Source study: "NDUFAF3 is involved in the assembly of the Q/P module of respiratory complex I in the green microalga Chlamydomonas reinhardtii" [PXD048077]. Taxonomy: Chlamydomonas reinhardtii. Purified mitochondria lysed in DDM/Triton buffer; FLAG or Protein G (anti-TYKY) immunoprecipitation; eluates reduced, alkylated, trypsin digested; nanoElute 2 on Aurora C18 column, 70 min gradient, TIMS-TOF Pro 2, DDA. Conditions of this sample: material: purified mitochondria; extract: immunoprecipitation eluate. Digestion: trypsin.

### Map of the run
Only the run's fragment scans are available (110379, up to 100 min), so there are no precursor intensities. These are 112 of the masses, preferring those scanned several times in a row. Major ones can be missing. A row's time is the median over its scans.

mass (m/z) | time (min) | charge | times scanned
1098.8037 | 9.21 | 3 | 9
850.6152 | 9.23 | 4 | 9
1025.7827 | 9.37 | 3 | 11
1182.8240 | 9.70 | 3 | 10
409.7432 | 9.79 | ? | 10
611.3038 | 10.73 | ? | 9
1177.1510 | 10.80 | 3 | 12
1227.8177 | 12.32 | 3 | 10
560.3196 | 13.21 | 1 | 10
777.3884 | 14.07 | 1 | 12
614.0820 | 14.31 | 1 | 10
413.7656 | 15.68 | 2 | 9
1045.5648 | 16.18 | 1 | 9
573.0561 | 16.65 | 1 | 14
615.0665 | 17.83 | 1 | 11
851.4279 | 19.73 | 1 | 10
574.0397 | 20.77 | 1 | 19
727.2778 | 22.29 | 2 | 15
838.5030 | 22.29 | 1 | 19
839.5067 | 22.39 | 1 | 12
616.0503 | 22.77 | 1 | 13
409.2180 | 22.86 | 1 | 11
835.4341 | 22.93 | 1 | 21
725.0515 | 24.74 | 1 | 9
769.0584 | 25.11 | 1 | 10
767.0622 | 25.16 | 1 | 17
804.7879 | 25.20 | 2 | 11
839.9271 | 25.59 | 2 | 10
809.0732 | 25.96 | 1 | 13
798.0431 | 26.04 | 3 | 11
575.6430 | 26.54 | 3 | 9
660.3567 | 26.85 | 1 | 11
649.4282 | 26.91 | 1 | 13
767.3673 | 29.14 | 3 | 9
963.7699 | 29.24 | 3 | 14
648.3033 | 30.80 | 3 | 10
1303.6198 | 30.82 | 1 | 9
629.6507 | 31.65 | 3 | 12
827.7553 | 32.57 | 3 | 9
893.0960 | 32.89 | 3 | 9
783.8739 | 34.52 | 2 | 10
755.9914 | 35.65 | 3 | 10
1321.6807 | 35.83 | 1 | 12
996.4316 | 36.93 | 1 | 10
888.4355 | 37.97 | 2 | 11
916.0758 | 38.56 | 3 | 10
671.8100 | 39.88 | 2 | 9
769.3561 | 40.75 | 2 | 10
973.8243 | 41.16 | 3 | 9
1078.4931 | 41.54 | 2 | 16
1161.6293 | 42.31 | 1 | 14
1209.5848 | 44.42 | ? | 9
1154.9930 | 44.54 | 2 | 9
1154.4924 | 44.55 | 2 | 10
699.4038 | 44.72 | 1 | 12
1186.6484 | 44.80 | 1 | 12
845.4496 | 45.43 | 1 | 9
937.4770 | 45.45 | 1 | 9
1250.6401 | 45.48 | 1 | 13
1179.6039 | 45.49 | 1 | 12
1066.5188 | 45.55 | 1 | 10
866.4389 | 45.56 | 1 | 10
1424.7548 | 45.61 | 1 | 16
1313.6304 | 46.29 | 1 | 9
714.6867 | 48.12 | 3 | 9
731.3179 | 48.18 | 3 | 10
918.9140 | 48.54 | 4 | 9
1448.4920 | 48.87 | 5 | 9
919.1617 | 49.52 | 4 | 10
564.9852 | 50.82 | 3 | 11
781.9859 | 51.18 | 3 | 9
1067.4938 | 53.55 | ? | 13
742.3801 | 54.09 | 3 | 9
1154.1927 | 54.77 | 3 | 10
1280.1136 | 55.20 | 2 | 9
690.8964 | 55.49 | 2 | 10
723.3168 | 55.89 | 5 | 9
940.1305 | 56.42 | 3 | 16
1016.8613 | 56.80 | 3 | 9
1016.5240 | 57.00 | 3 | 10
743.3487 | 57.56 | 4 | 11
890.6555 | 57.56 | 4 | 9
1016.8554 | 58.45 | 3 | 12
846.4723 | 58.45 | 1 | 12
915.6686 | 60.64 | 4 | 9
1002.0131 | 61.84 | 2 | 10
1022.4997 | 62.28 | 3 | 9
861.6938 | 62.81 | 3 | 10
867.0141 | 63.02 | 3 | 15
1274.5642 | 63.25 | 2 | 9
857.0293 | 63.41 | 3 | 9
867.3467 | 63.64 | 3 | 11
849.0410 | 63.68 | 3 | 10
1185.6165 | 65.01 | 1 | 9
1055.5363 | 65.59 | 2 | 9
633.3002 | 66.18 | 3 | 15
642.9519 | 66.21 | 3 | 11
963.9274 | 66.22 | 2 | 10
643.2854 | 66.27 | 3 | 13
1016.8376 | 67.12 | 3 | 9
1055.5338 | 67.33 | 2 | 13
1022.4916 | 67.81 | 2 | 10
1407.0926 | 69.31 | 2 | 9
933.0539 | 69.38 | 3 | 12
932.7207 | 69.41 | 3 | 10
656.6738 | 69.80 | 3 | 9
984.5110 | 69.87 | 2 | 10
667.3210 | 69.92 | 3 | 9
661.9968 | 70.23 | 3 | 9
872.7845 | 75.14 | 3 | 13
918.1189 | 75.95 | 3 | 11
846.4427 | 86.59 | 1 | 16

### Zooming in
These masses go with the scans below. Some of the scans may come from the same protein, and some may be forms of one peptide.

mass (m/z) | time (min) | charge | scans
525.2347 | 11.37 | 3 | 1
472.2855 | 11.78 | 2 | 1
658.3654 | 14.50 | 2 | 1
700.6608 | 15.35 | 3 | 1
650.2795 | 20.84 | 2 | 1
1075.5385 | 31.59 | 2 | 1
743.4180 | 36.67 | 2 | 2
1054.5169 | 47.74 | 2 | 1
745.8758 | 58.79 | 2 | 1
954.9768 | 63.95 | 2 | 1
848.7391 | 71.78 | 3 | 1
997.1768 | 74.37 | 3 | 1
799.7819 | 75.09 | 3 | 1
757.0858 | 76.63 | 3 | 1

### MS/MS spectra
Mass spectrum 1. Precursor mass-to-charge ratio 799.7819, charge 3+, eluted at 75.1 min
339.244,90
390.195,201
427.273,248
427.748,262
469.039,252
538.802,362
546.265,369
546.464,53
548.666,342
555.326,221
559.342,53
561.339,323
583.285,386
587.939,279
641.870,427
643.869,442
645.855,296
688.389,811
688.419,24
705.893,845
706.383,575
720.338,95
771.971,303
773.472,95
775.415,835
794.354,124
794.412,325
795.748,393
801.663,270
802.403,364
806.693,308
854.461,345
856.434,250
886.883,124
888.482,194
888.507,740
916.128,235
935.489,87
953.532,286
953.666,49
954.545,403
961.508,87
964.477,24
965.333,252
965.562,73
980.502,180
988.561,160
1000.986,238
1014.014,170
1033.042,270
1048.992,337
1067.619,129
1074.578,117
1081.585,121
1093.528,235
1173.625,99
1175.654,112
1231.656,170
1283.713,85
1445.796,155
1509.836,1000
Annotated peaks:
| m/z | ion |
|---|---|
| 559.34 | y5 |
| 688.39 | y6 +E |
| 775.42 | y7 +S |
| 888.51 | y8 +I |
| 1173.63 | y11 +GEV |
| 427.27 | b4 |
| 555.33 | b5 +Q |
| 854.46 | b8 +DIA |
| 427.75 | b8^2+ |
| 953.53 | b9 +V |
| 705.89 | b14^2+ |
| 1509.84 | b15 +V |
Peptide candidates:
#1 KANLQDIAVLTGGEVISEELGLK (confidence 90%)

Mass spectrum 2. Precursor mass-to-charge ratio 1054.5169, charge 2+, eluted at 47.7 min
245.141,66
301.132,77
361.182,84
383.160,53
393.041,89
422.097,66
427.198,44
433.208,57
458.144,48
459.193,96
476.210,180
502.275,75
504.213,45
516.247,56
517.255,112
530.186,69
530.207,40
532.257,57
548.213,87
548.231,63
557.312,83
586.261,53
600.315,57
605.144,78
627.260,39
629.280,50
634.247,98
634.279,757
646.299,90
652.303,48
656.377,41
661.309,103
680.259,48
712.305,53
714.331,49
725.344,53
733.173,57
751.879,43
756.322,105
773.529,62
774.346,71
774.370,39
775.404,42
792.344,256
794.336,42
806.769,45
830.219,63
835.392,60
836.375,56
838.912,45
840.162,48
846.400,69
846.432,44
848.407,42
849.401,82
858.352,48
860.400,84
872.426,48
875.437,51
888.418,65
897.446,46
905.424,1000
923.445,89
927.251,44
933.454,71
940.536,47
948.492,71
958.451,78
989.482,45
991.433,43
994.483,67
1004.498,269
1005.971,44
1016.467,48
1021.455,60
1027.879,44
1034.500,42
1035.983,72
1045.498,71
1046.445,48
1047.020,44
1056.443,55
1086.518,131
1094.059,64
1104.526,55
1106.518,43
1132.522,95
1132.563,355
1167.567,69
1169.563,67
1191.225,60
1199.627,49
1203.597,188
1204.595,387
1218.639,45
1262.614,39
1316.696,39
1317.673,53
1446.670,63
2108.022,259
Annotated peaks:
| m/z | ion |
|---|---|
| 361.18 | y3 +GER |
| 476.21 | y4 +N[Deamidated] |
| 634.28 | y6 +SA |
| 848.41 | y8 +TI |
| 1004.50 | y10 +VG |
| 1132.56 | y11 +Q |
| 1316.70 | y13 +IA |
| 433.21 | b4 |
| 792.34 | b7 +TEE |
| 905.42 | b8 +I |
| 1104.53 | b10 +AQ |
| 1203.60 | b11 +V |
| 888.42 | y9-17 |
| 923.45 | y18-18^2+ |
| 516.25 | b5-18 |
| 774.35 | b7-18 |
| 958.45 | b9-18 |
| 1086.52 | b10-18 |
| 1045.50 | parent-18^2+ |
| 2108.02 | parent |
Peptide candidates:
#1 MISTTEEIAQVGTISAN[Deamidated]GER (confidence 98%)

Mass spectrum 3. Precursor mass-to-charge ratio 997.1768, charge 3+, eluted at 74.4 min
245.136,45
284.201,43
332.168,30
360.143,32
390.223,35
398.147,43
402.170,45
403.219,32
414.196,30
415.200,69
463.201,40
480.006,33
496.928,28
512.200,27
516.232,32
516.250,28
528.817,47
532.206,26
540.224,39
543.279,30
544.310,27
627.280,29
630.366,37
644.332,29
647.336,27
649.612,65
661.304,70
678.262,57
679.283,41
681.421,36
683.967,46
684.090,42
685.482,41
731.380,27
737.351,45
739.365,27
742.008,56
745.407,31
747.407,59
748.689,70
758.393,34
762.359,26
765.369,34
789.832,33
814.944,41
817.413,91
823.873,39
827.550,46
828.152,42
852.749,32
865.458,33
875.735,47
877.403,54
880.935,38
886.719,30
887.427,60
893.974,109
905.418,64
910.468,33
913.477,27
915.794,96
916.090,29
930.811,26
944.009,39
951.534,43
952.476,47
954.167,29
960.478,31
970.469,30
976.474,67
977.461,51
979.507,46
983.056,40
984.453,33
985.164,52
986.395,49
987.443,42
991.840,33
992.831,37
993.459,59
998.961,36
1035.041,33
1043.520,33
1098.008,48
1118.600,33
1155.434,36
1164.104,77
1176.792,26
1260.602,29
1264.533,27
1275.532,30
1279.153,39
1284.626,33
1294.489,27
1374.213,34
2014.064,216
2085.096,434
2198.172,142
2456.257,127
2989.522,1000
Compared with scan 2, this peptide measures about 881.49 Da heavier. Recurring here: scan 2's b8. Shifted by that mass: that scan's y11 to 2014.06 (y19 here), y13 to 2198.17 (y21 here).
Annotated peaks:
| m/z | ion |
|---|---|
| 528.82 | y9^2+ |
| 758.39 | y14^2+ |
| 814.94 | y15^2+ +I |
| 865.46 | y16^2+ +T |
| 893.97 | y17^2+ +G |
| 2014.06 | y19 +QV |
| 2085.10 | y20 +A |
| 2198.17 | y21 +I |
| 1164.10 | y22^2+ +E |
| 2456.26 | y23 +E |
| 1279.15 | y24^2+ +T |
| 245.14 | b2 +MI |
| 332.17 | b3 +S |
| 905.42 | b8 |
| 976.47 | b9 +A |
| 1260.60 | b12 +QVG |
| 415.20 | b4-18 |
| 516.25 | b5-18 |
| 887.43 | b8-18 |
| 2989.52 | parent |
| 360.14 | TEE internal |
| 403.22 | ISTT internal |
Peptide candidates:
#1 MISTTEEIAQVGTISAN[Deamidated]GEREIGELIAR (confidence 70%)

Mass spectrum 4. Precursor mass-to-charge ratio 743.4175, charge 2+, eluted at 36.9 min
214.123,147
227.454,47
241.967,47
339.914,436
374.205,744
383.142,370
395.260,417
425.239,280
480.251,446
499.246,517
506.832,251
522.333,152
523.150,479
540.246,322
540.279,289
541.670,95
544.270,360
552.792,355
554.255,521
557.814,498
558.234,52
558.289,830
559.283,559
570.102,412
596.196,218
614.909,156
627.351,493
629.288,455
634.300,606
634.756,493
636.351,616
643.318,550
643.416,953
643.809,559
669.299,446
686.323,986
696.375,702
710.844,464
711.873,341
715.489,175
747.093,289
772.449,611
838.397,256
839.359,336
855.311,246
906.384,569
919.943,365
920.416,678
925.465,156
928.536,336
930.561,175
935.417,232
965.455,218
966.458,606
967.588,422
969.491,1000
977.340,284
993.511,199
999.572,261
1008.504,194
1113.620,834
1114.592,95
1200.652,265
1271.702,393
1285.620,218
Annotated peaks:
| m/z | ion |
|---|---|
| 643.42 | y7 |
| 772.45 | y8 +E |
| 928.54 | y10 +GV |
| 999.57 | y11 +A |
| 1113.62 | y12 +N |
| 1200.65 | y13 +S |
| 1271.70 | y14 +A |
| 636.35 | y14^2+ |
| 558.29 | b6 |
| 627.35 | y14-18^2+ |
| 540.28 | b6-18 |
| 696.38 | b8-18 |
Peptide candidates:
#1 TIASNAGVEGAVIVGK (confidence 90%)

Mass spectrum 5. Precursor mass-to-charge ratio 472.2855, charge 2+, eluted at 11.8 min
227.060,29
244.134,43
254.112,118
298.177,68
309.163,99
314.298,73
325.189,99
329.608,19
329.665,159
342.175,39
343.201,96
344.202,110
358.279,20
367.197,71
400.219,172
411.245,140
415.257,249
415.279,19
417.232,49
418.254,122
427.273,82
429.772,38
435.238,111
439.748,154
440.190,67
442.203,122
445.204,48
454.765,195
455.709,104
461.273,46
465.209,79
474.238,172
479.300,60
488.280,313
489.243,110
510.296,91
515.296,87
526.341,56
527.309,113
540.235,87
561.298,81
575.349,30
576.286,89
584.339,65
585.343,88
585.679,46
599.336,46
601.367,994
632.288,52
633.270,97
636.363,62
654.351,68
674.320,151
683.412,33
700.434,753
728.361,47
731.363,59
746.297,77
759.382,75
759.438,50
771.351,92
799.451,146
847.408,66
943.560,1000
Annotated peaks:
| m/z | ion |
|---|---|
| 488.28 | y5 |
| 601.37 | y6 +L |
| 700.43 | y7 +V |
| 244.13 | b2 +DK |
| 343.20 | b3 +V |
| 527.31 | b5 +LA |
| 584.34 | b6 +G |
| 683.41 | b7 +V |
| 400.22 | y4-17 |
| 325.19 | b3-18 |
| 510.30 | b5-17 |
| 943.56 | parent |
| 342.18 | AGVN internal |
Peptide candidates:
#1 DKVLAGVNK (confidence 99%)

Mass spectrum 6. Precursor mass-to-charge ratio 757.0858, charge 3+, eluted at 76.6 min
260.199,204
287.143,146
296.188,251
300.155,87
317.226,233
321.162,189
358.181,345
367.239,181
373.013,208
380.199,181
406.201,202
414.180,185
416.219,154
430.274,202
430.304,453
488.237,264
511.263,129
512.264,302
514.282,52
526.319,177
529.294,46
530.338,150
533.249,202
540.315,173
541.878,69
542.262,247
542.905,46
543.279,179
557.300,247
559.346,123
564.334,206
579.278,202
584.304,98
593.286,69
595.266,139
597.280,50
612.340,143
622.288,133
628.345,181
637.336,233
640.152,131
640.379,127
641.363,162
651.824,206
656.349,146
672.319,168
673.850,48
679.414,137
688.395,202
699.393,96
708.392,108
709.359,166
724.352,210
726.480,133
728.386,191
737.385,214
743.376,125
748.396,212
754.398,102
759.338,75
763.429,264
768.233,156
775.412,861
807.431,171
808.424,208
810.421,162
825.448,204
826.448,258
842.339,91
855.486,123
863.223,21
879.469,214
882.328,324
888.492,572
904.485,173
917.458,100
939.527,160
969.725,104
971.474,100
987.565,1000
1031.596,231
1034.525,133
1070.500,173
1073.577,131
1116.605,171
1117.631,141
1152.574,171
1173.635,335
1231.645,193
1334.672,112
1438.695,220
Compared with scan 1, the neutral mass is about 128.09 Da lighter. Recurring here: that scan's y5, y6, y7, y8 and y11. Moved by the same mass: scan 1's b9 to 825.45 (b8 here).
Annotated peaks:
| m/z | ion |
|---|---|
| 260.20 | y2 +LK |
| 430.30 | y4 +LG |
| 559.35 | y5 +E |
| 688.40 | y6 +E |
| 775.41 | y7 +S |
| 888.49 | y8 +I |
| 987.57 | y9 +V |
| 1116.61 | y10 +E |
| 1173.64 | y11 +G |
| 542.26 | b5 |
| 825.45 | b8 +IAV |
| 763.43 | y15-18^2+ |
| 855.49 | y17-18^2+ |
| 637.34 | b6-18 |
| 709.36 | b7-17 |
| 807.43 | b8-18 |
| 808.42 | b8-17 |
| 300.16 | DIA internal |
Peptide candidates:
#1 ANLQDIAVLTGGEVISEELGLK (confidence 99%)

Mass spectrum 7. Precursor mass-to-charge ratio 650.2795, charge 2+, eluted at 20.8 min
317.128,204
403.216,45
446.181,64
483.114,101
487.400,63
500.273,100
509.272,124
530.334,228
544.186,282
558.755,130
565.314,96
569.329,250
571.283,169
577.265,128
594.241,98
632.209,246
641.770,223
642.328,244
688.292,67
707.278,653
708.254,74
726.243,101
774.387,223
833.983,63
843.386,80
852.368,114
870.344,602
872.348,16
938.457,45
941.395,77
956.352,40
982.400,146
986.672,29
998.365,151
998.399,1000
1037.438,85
Annotated peaks:
| m/z | ion |
|---|---|
| 707.28 | y5 |
| 870.34 | y6 +Y |
| 941.40 | y7 +A |
| 998.40 | y8 +G |
| 446.18 | y3-18 |
| 641.77 | parent-17^2+ |
Peptide candidates:
#1 MGIGAYNEEC[Carbamidomethyl]R (confidence 90%)

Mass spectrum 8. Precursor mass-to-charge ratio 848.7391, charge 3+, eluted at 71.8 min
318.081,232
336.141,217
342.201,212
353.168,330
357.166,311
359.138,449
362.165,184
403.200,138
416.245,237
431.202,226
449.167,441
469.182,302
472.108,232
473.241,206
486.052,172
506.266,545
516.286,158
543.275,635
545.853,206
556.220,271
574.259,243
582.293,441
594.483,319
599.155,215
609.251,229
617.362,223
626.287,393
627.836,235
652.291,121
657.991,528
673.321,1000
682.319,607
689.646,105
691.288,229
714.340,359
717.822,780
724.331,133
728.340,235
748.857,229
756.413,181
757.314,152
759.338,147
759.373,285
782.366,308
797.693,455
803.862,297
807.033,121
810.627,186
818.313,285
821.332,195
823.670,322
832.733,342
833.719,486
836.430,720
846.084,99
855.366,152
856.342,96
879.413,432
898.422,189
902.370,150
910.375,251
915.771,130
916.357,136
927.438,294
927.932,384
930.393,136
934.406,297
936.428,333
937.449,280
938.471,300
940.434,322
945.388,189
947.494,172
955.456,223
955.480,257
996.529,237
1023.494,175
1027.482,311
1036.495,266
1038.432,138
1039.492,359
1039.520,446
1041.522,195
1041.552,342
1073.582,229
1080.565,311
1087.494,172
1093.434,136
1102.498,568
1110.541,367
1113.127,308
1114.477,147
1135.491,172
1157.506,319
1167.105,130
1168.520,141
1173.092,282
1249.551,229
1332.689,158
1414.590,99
Annotated peaks:
| m/z | ion |
|---|---|
| 506.27 | y4 |
| 938.47 | y8 |
| 1039.52 | y9 +T |
| 1110.54 | y10 +A |
| 936.43 | y17^2+ |
| 1036.50 | y19^2+ +AE |
| 342.20 | b3 +VLE |
| 473.24 | b4 +M |
| 673.32 | b6 +AE |
| 898.42 | b8 +PQ |
| 1249.55 | b11 +MGY |
| 582.29 | y11-18^2+ |
| 879.41 | y16-17^2+ |
| 927.44 | y17-18^2+ |
| 927.93 | y17-17^2+ |
| 1027.48 | y19-18^2+ |
| 1157.51 | y21-18^2+ |
| 691.29 | PQMGYN internal |
Peptide candidates:
#1 VLEMAEPQMGYNAATGEFVDMIK (confidence 90%)

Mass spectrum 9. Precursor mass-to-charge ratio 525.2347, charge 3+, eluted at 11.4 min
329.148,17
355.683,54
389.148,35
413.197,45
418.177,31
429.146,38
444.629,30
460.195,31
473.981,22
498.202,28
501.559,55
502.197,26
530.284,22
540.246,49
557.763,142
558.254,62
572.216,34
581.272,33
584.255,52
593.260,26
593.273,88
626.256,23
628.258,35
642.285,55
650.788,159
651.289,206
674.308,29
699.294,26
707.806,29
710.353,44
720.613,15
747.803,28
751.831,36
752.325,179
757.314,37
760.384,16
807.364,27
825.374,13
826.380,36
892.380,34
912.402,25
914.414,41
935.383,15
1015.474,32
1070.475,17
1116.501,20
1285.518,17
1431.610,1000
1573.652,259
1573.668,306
Annotated peaks:
| m/z | ion |
|---|---|
| 710.35 | y5 |
| 355.68 | y5^2+ |
| 825.37 | y6 +D |
| 413.20 | y6^2+ |
| 912.40 | y7 +S |
| 557.76 | y9^2+ +TT |
| 593.27 | y10^2+ +A |
| 650.79 | y11^2+ +D |
| 1431.61 | y12 +M |
| 751.83 | y13^2+ +A |
| 501.56 | y13^3+ |
| 389.15 | b4 |
| 460.20 | b5 +A |
| 807.36 | y6-18 |
| 642.29 | y11-17^2+ |
| 707.81 | y12-17^2+ |
| 651.29 | y11^2+ isotope |
Peptide candidates:
#1 AAMDATTSDYDREK (confidence 99%)

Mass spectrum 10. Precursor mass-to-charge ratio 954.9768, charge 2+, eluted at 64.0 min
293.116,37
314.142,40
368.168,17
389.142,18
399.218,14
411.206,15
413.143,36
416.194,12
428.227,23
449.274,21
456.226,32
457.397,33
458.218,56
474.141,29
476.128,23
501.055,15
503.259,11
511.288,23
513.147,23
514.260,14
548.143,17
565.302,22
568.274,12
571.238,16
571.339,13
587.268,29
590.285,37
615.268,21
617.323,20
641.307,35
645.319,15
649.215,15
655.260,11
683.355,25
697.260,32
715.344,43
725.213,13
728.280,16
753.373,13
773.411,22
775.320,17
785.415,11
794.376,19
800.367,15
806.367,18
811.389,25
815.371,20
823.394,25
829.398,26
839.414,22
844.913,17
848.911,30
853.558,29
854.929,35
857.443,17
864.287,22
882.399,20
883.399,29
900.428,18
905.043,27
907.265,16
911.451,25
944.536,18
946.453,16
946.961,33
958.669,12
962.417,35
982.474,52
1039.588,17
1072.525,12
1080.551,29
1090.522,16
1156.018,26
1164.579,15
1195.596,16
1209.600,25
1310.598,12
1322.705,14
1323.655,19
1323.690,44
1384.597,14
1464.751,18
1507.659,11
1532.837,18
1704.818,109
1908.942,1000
Annotated peaks:
| m/z | ion |
|---|---|
| 565.30 | y4 |
| 753.37 | y6 +GM |
| 882.40 | y7 +E |
| 1080.55 | y9 +VV |
| 1209.60 | y10 +E |
| 458.22 | b4 |
| 587.27 | b5 +E |
| 829.40 | b7 +LE |
| 811.39 | b7-18 |
| 911.45 | b8-17 |
| 1195.60 | b11-18 |
| 946.45 | parent-17^2+ |
| 1908.94 | parent |
| 946.96 | parent-17^2+ isotope |
Peptide candidates:
#1 TLENELEVVEGMKFDR (confidence 90%)

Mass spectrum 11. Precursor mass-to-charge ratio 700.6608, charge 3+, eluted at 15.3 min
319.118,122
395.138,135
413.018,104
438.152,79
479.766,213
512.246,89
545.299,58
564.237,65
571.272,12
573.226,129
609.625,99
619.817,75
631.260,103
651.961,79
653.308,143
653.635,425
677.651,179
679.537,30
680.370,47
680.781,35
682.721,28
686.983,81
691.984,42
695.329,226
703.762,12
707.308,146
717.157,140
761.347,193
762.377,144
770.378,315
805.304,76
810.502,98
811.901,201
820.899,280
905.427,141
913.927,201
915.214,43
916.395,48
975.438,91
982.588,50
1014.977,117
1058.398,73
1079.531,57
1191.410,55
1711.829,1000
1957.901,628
Compared with scan 9, this peptide measures about 526.28 Da heavier. Moved by the same mass, divided by the ion's charge: that scan's y9^2+ to 820.90 (y13^2+ here), y11^2+ to 913.93 (y15^2+ here), y12 to 1957.90 (y16 here), y13^2+ to 1014.98 (y17^2+ here).
Annotated peaks:
| m/z | ion |
|---|---|
| 545.30 | y4 |
| 479.77 | y7^2+ +REK |
| 770.38 | y12^2+ |
| 820.90 | y13^2+ +T |
| 1711.83 | y14 +A |
| 913.93 | y15^2+ +D |
| 609.63 | y15^3+ |
| 1957.90 | y16 +M |
| 653.31 | y16^3+ |
| 1014.98 | y17^2+ +A |
| 811.90 | y13-18^2+ |
| 905.43 | y15-17^2+ |
Peptide candidates:
#1 AAMDATTSDYDREKLQER (confidence 90%)

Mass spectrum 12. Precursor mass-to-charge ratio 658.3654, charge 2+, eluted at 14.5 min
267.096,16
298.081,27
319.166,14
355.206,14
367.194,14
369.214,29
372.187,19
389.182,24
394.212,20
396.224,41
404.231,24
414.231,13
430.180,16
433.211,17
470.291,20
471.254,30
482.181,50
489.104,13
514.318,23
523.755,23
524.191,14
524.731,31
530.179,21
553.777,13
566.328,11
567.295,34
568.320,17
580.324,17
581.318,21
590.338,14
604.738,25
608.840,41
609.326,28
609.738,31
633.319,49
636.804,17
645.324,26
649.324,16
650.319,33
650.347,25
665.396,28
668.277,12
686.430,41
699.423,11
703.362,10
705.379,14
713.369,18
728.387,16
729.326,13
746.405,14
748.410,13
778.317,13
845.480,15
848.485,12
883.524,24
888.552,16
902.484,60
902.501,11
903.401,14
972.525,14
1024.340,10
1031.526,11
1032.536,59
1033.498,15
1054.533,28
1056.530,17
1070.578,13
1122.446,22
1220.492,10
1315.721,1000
Annotated peaks:
| m/z | ion |
|---|---|
| 319.17 | y3 +DGK |
| 433.21 | y4 +N |
| 633.32 | y6 +TV |
| 746.41 | y7 +I |
| 845.48 | y8 +V |
| 902.50 | y9 +G |
| 1031.53 | y10 +E |
| 580.32 | y11^2+ +K |
| 608.84 | y12^2+ +G |
| 414.23 | b4 |
| 471.25 | b5 +G |
| 883.52 | b9 |
| 728.39 | y7-18 |
| 396.22 | b4-18 |
| 665.40 | b7-18 |
| 1315.72 | parent |
Peptide candidates:
#1 VGKEGVITVNDGK (confidence 90%)

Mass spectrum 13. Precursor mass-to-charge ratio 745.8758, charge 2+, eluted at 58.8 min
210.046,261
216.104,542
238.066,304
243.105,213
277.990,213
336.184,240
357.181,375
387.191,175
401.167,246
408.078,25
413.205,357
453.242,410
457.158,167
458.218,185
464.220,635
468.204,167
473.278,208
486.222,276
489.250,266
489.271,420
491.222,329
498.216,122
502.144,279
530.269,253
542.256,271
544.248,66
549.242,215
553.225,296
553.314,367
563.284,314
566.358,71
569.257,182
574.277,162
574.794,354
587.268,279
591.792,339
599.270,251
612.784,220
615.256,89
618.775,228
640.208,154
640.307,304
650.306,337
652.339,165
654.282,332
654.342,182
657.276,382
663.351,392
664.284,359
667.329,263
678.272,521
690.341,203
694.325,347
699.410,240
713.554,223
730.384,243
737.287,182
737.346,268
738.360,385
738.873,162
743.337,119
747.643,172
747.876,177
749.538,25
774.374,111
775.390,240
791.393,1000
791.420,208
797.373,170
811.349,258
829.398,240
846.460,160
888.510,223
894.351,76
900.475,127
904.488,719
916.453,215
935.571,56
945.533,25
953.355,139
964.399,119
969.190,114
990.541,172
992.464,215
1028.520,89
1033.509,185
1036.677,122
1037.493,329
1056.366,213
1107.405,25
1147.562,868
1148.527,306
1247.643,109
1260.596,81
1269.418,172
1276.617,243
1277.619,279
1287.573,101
Compared with scan 10, the neutral mass is about 418.20 Da lighter. Shared peaks include scan 10's b4, b5 and b7. Shifted by that mass: that scan's y10 to 791.39 (y7 here).
Annotated peaks:
| m/z | ion |
|---|---|
| 464.22 | y4 |
| 563.28 | y5 +V |
| 791.39 | y7 +EV |
| 904.49 | y8 +L |
| 1033.51 | y9 +E |
| 1147.56 | y10 +N |
| 574.28 | y10^2+ |
| 1276.62 | y11 +E |
| 458.22 | b4 |
| 587.27 | b5 +E |
| 829.40 | b7 +LE |
| 774.37 | y7-17 |
| 387.19 | y7-18^2+ |
| 569.26 | b5-18 |
| 737.35 | parent-17^2+ |
| 1277.62 | y11 isotope |
Peptide candidates:
#1 TLENELEVVEGMK (confidence 99%)

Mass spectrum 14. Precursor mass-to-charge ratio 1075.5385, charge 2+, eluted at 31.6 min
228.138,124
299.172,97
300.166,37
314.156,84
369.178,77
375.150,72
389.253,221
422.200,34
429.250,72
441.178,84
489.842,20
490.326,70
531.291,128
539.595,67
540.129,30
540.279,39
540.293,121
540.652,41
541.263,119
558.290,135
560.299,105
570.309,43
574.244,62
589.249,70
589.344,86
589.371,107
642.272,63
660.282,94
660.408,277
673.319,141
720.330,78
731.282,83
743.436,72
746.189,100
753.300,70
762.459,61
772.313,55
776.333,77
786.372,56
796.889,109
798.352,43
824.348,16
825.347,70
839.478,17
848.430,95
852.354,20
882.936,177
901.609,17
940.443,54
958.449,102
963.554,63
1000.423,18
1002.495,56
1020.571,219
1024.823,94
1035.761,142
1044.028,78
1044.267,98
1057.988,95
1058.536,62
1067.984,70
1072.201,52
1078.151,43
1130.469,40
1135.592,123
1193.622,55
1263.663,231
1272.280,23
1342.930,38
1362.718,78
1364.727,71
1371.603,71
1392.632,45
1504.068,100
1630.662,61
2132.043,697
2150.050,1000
Annotated peaks:
| m/z | ion |
|---|---|
| 389.25 | y3 +LTR |
| 589.37 | y5 +TV |
| 660.41 | y6 +A |
| 963.55 | y9 +TTT |
| 1020.57 | y10 +G |
| 1135.59 | y11 +D |
| 1263.66 | y13 +AG |
| 1362.72 | y14 +V |
| 796.89 | y16^2+ +N[Deamidated]D |
| 882.94 | y18^2+ +AT |
| 228.14 | b2 +QV |
| 299.17 | b3 +A |
| 558.29 | b6 +SAT |
| 673.32 | b7 +N[Deamidated] |
| 958.45 | b10 +DVA |
| 743.44 | y7-18 |
| 1002.50 | y21-18^2+ |
| 369.18 | b4-17 |
| 540.28 | b6-18 |
| 541.26 | b6-17 |
| 940.44 | b10-18 |
| 1371.60 | b15-18 |
| 375.15 | SATN[Deamidated] internal |
Peptide candidates:
#1 QVASATN[Deamidated]DVAGDGTTTATVLTR (confidence 98%)

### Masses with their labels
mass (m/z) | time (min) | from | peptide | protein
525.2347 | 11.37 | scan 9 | AAMDATTSDYDREK | cpn60C
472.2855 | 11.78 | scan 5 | DKVLAGVNK | cpn60C
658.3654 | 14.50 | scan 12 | VGKEGVITVNDGK | cpn60C
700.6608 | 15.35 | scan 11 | AAMDATTSDYDREKLQER | cpn60C
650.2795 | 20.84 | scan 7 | MGIGAYNEEC[Carbamidomethyl]R | isoleucine--tRNA ligase (A8J9F3)
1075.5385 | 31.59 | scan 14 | QVASATN[Deamidated]DVAGDGTTTATVLTR | cpn60C
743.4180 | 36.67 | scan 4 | TIASNAGVEGAVIVGK | cpn60C
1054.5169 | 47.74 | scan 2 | MISTTEEIAQVGTISAN[Deamidated]GER | cpn60C
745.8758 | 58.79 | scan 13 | TLENELEVVEGMK | cpn60C
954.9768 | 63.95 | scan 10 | TLENELEVVEGMKFDR | cpn60C
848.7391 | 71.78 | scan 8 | VLEMAEPQMGYNAATGEFVDMIK | cpn60C
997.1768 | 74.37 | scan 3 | MISTTEEIAQVGTISAN[Deamidated]GEREIGELIAR (uncertain) | cpn60C, if the peptide is right
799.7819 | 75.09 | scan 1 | KANLQDIAVLTGGEVISEELGLK | cpn60C
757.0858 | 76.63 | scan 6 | ANLQDIAVLTGGEVISEELGLK | cpn60C

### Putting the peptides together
- Scans 1, 2, 4, 5, 6, 8, 9, 10, 11, 12, 13 and 14: 12 peptides of Mitochondrial chaperonin 60 (cpn60C, I2FKQ9). These scans cover residues 41-49, 103-124, 164-183, 196-224, 313-335, 378-395 and 482-520 of its 571 residues. Scan 3 may belong here too.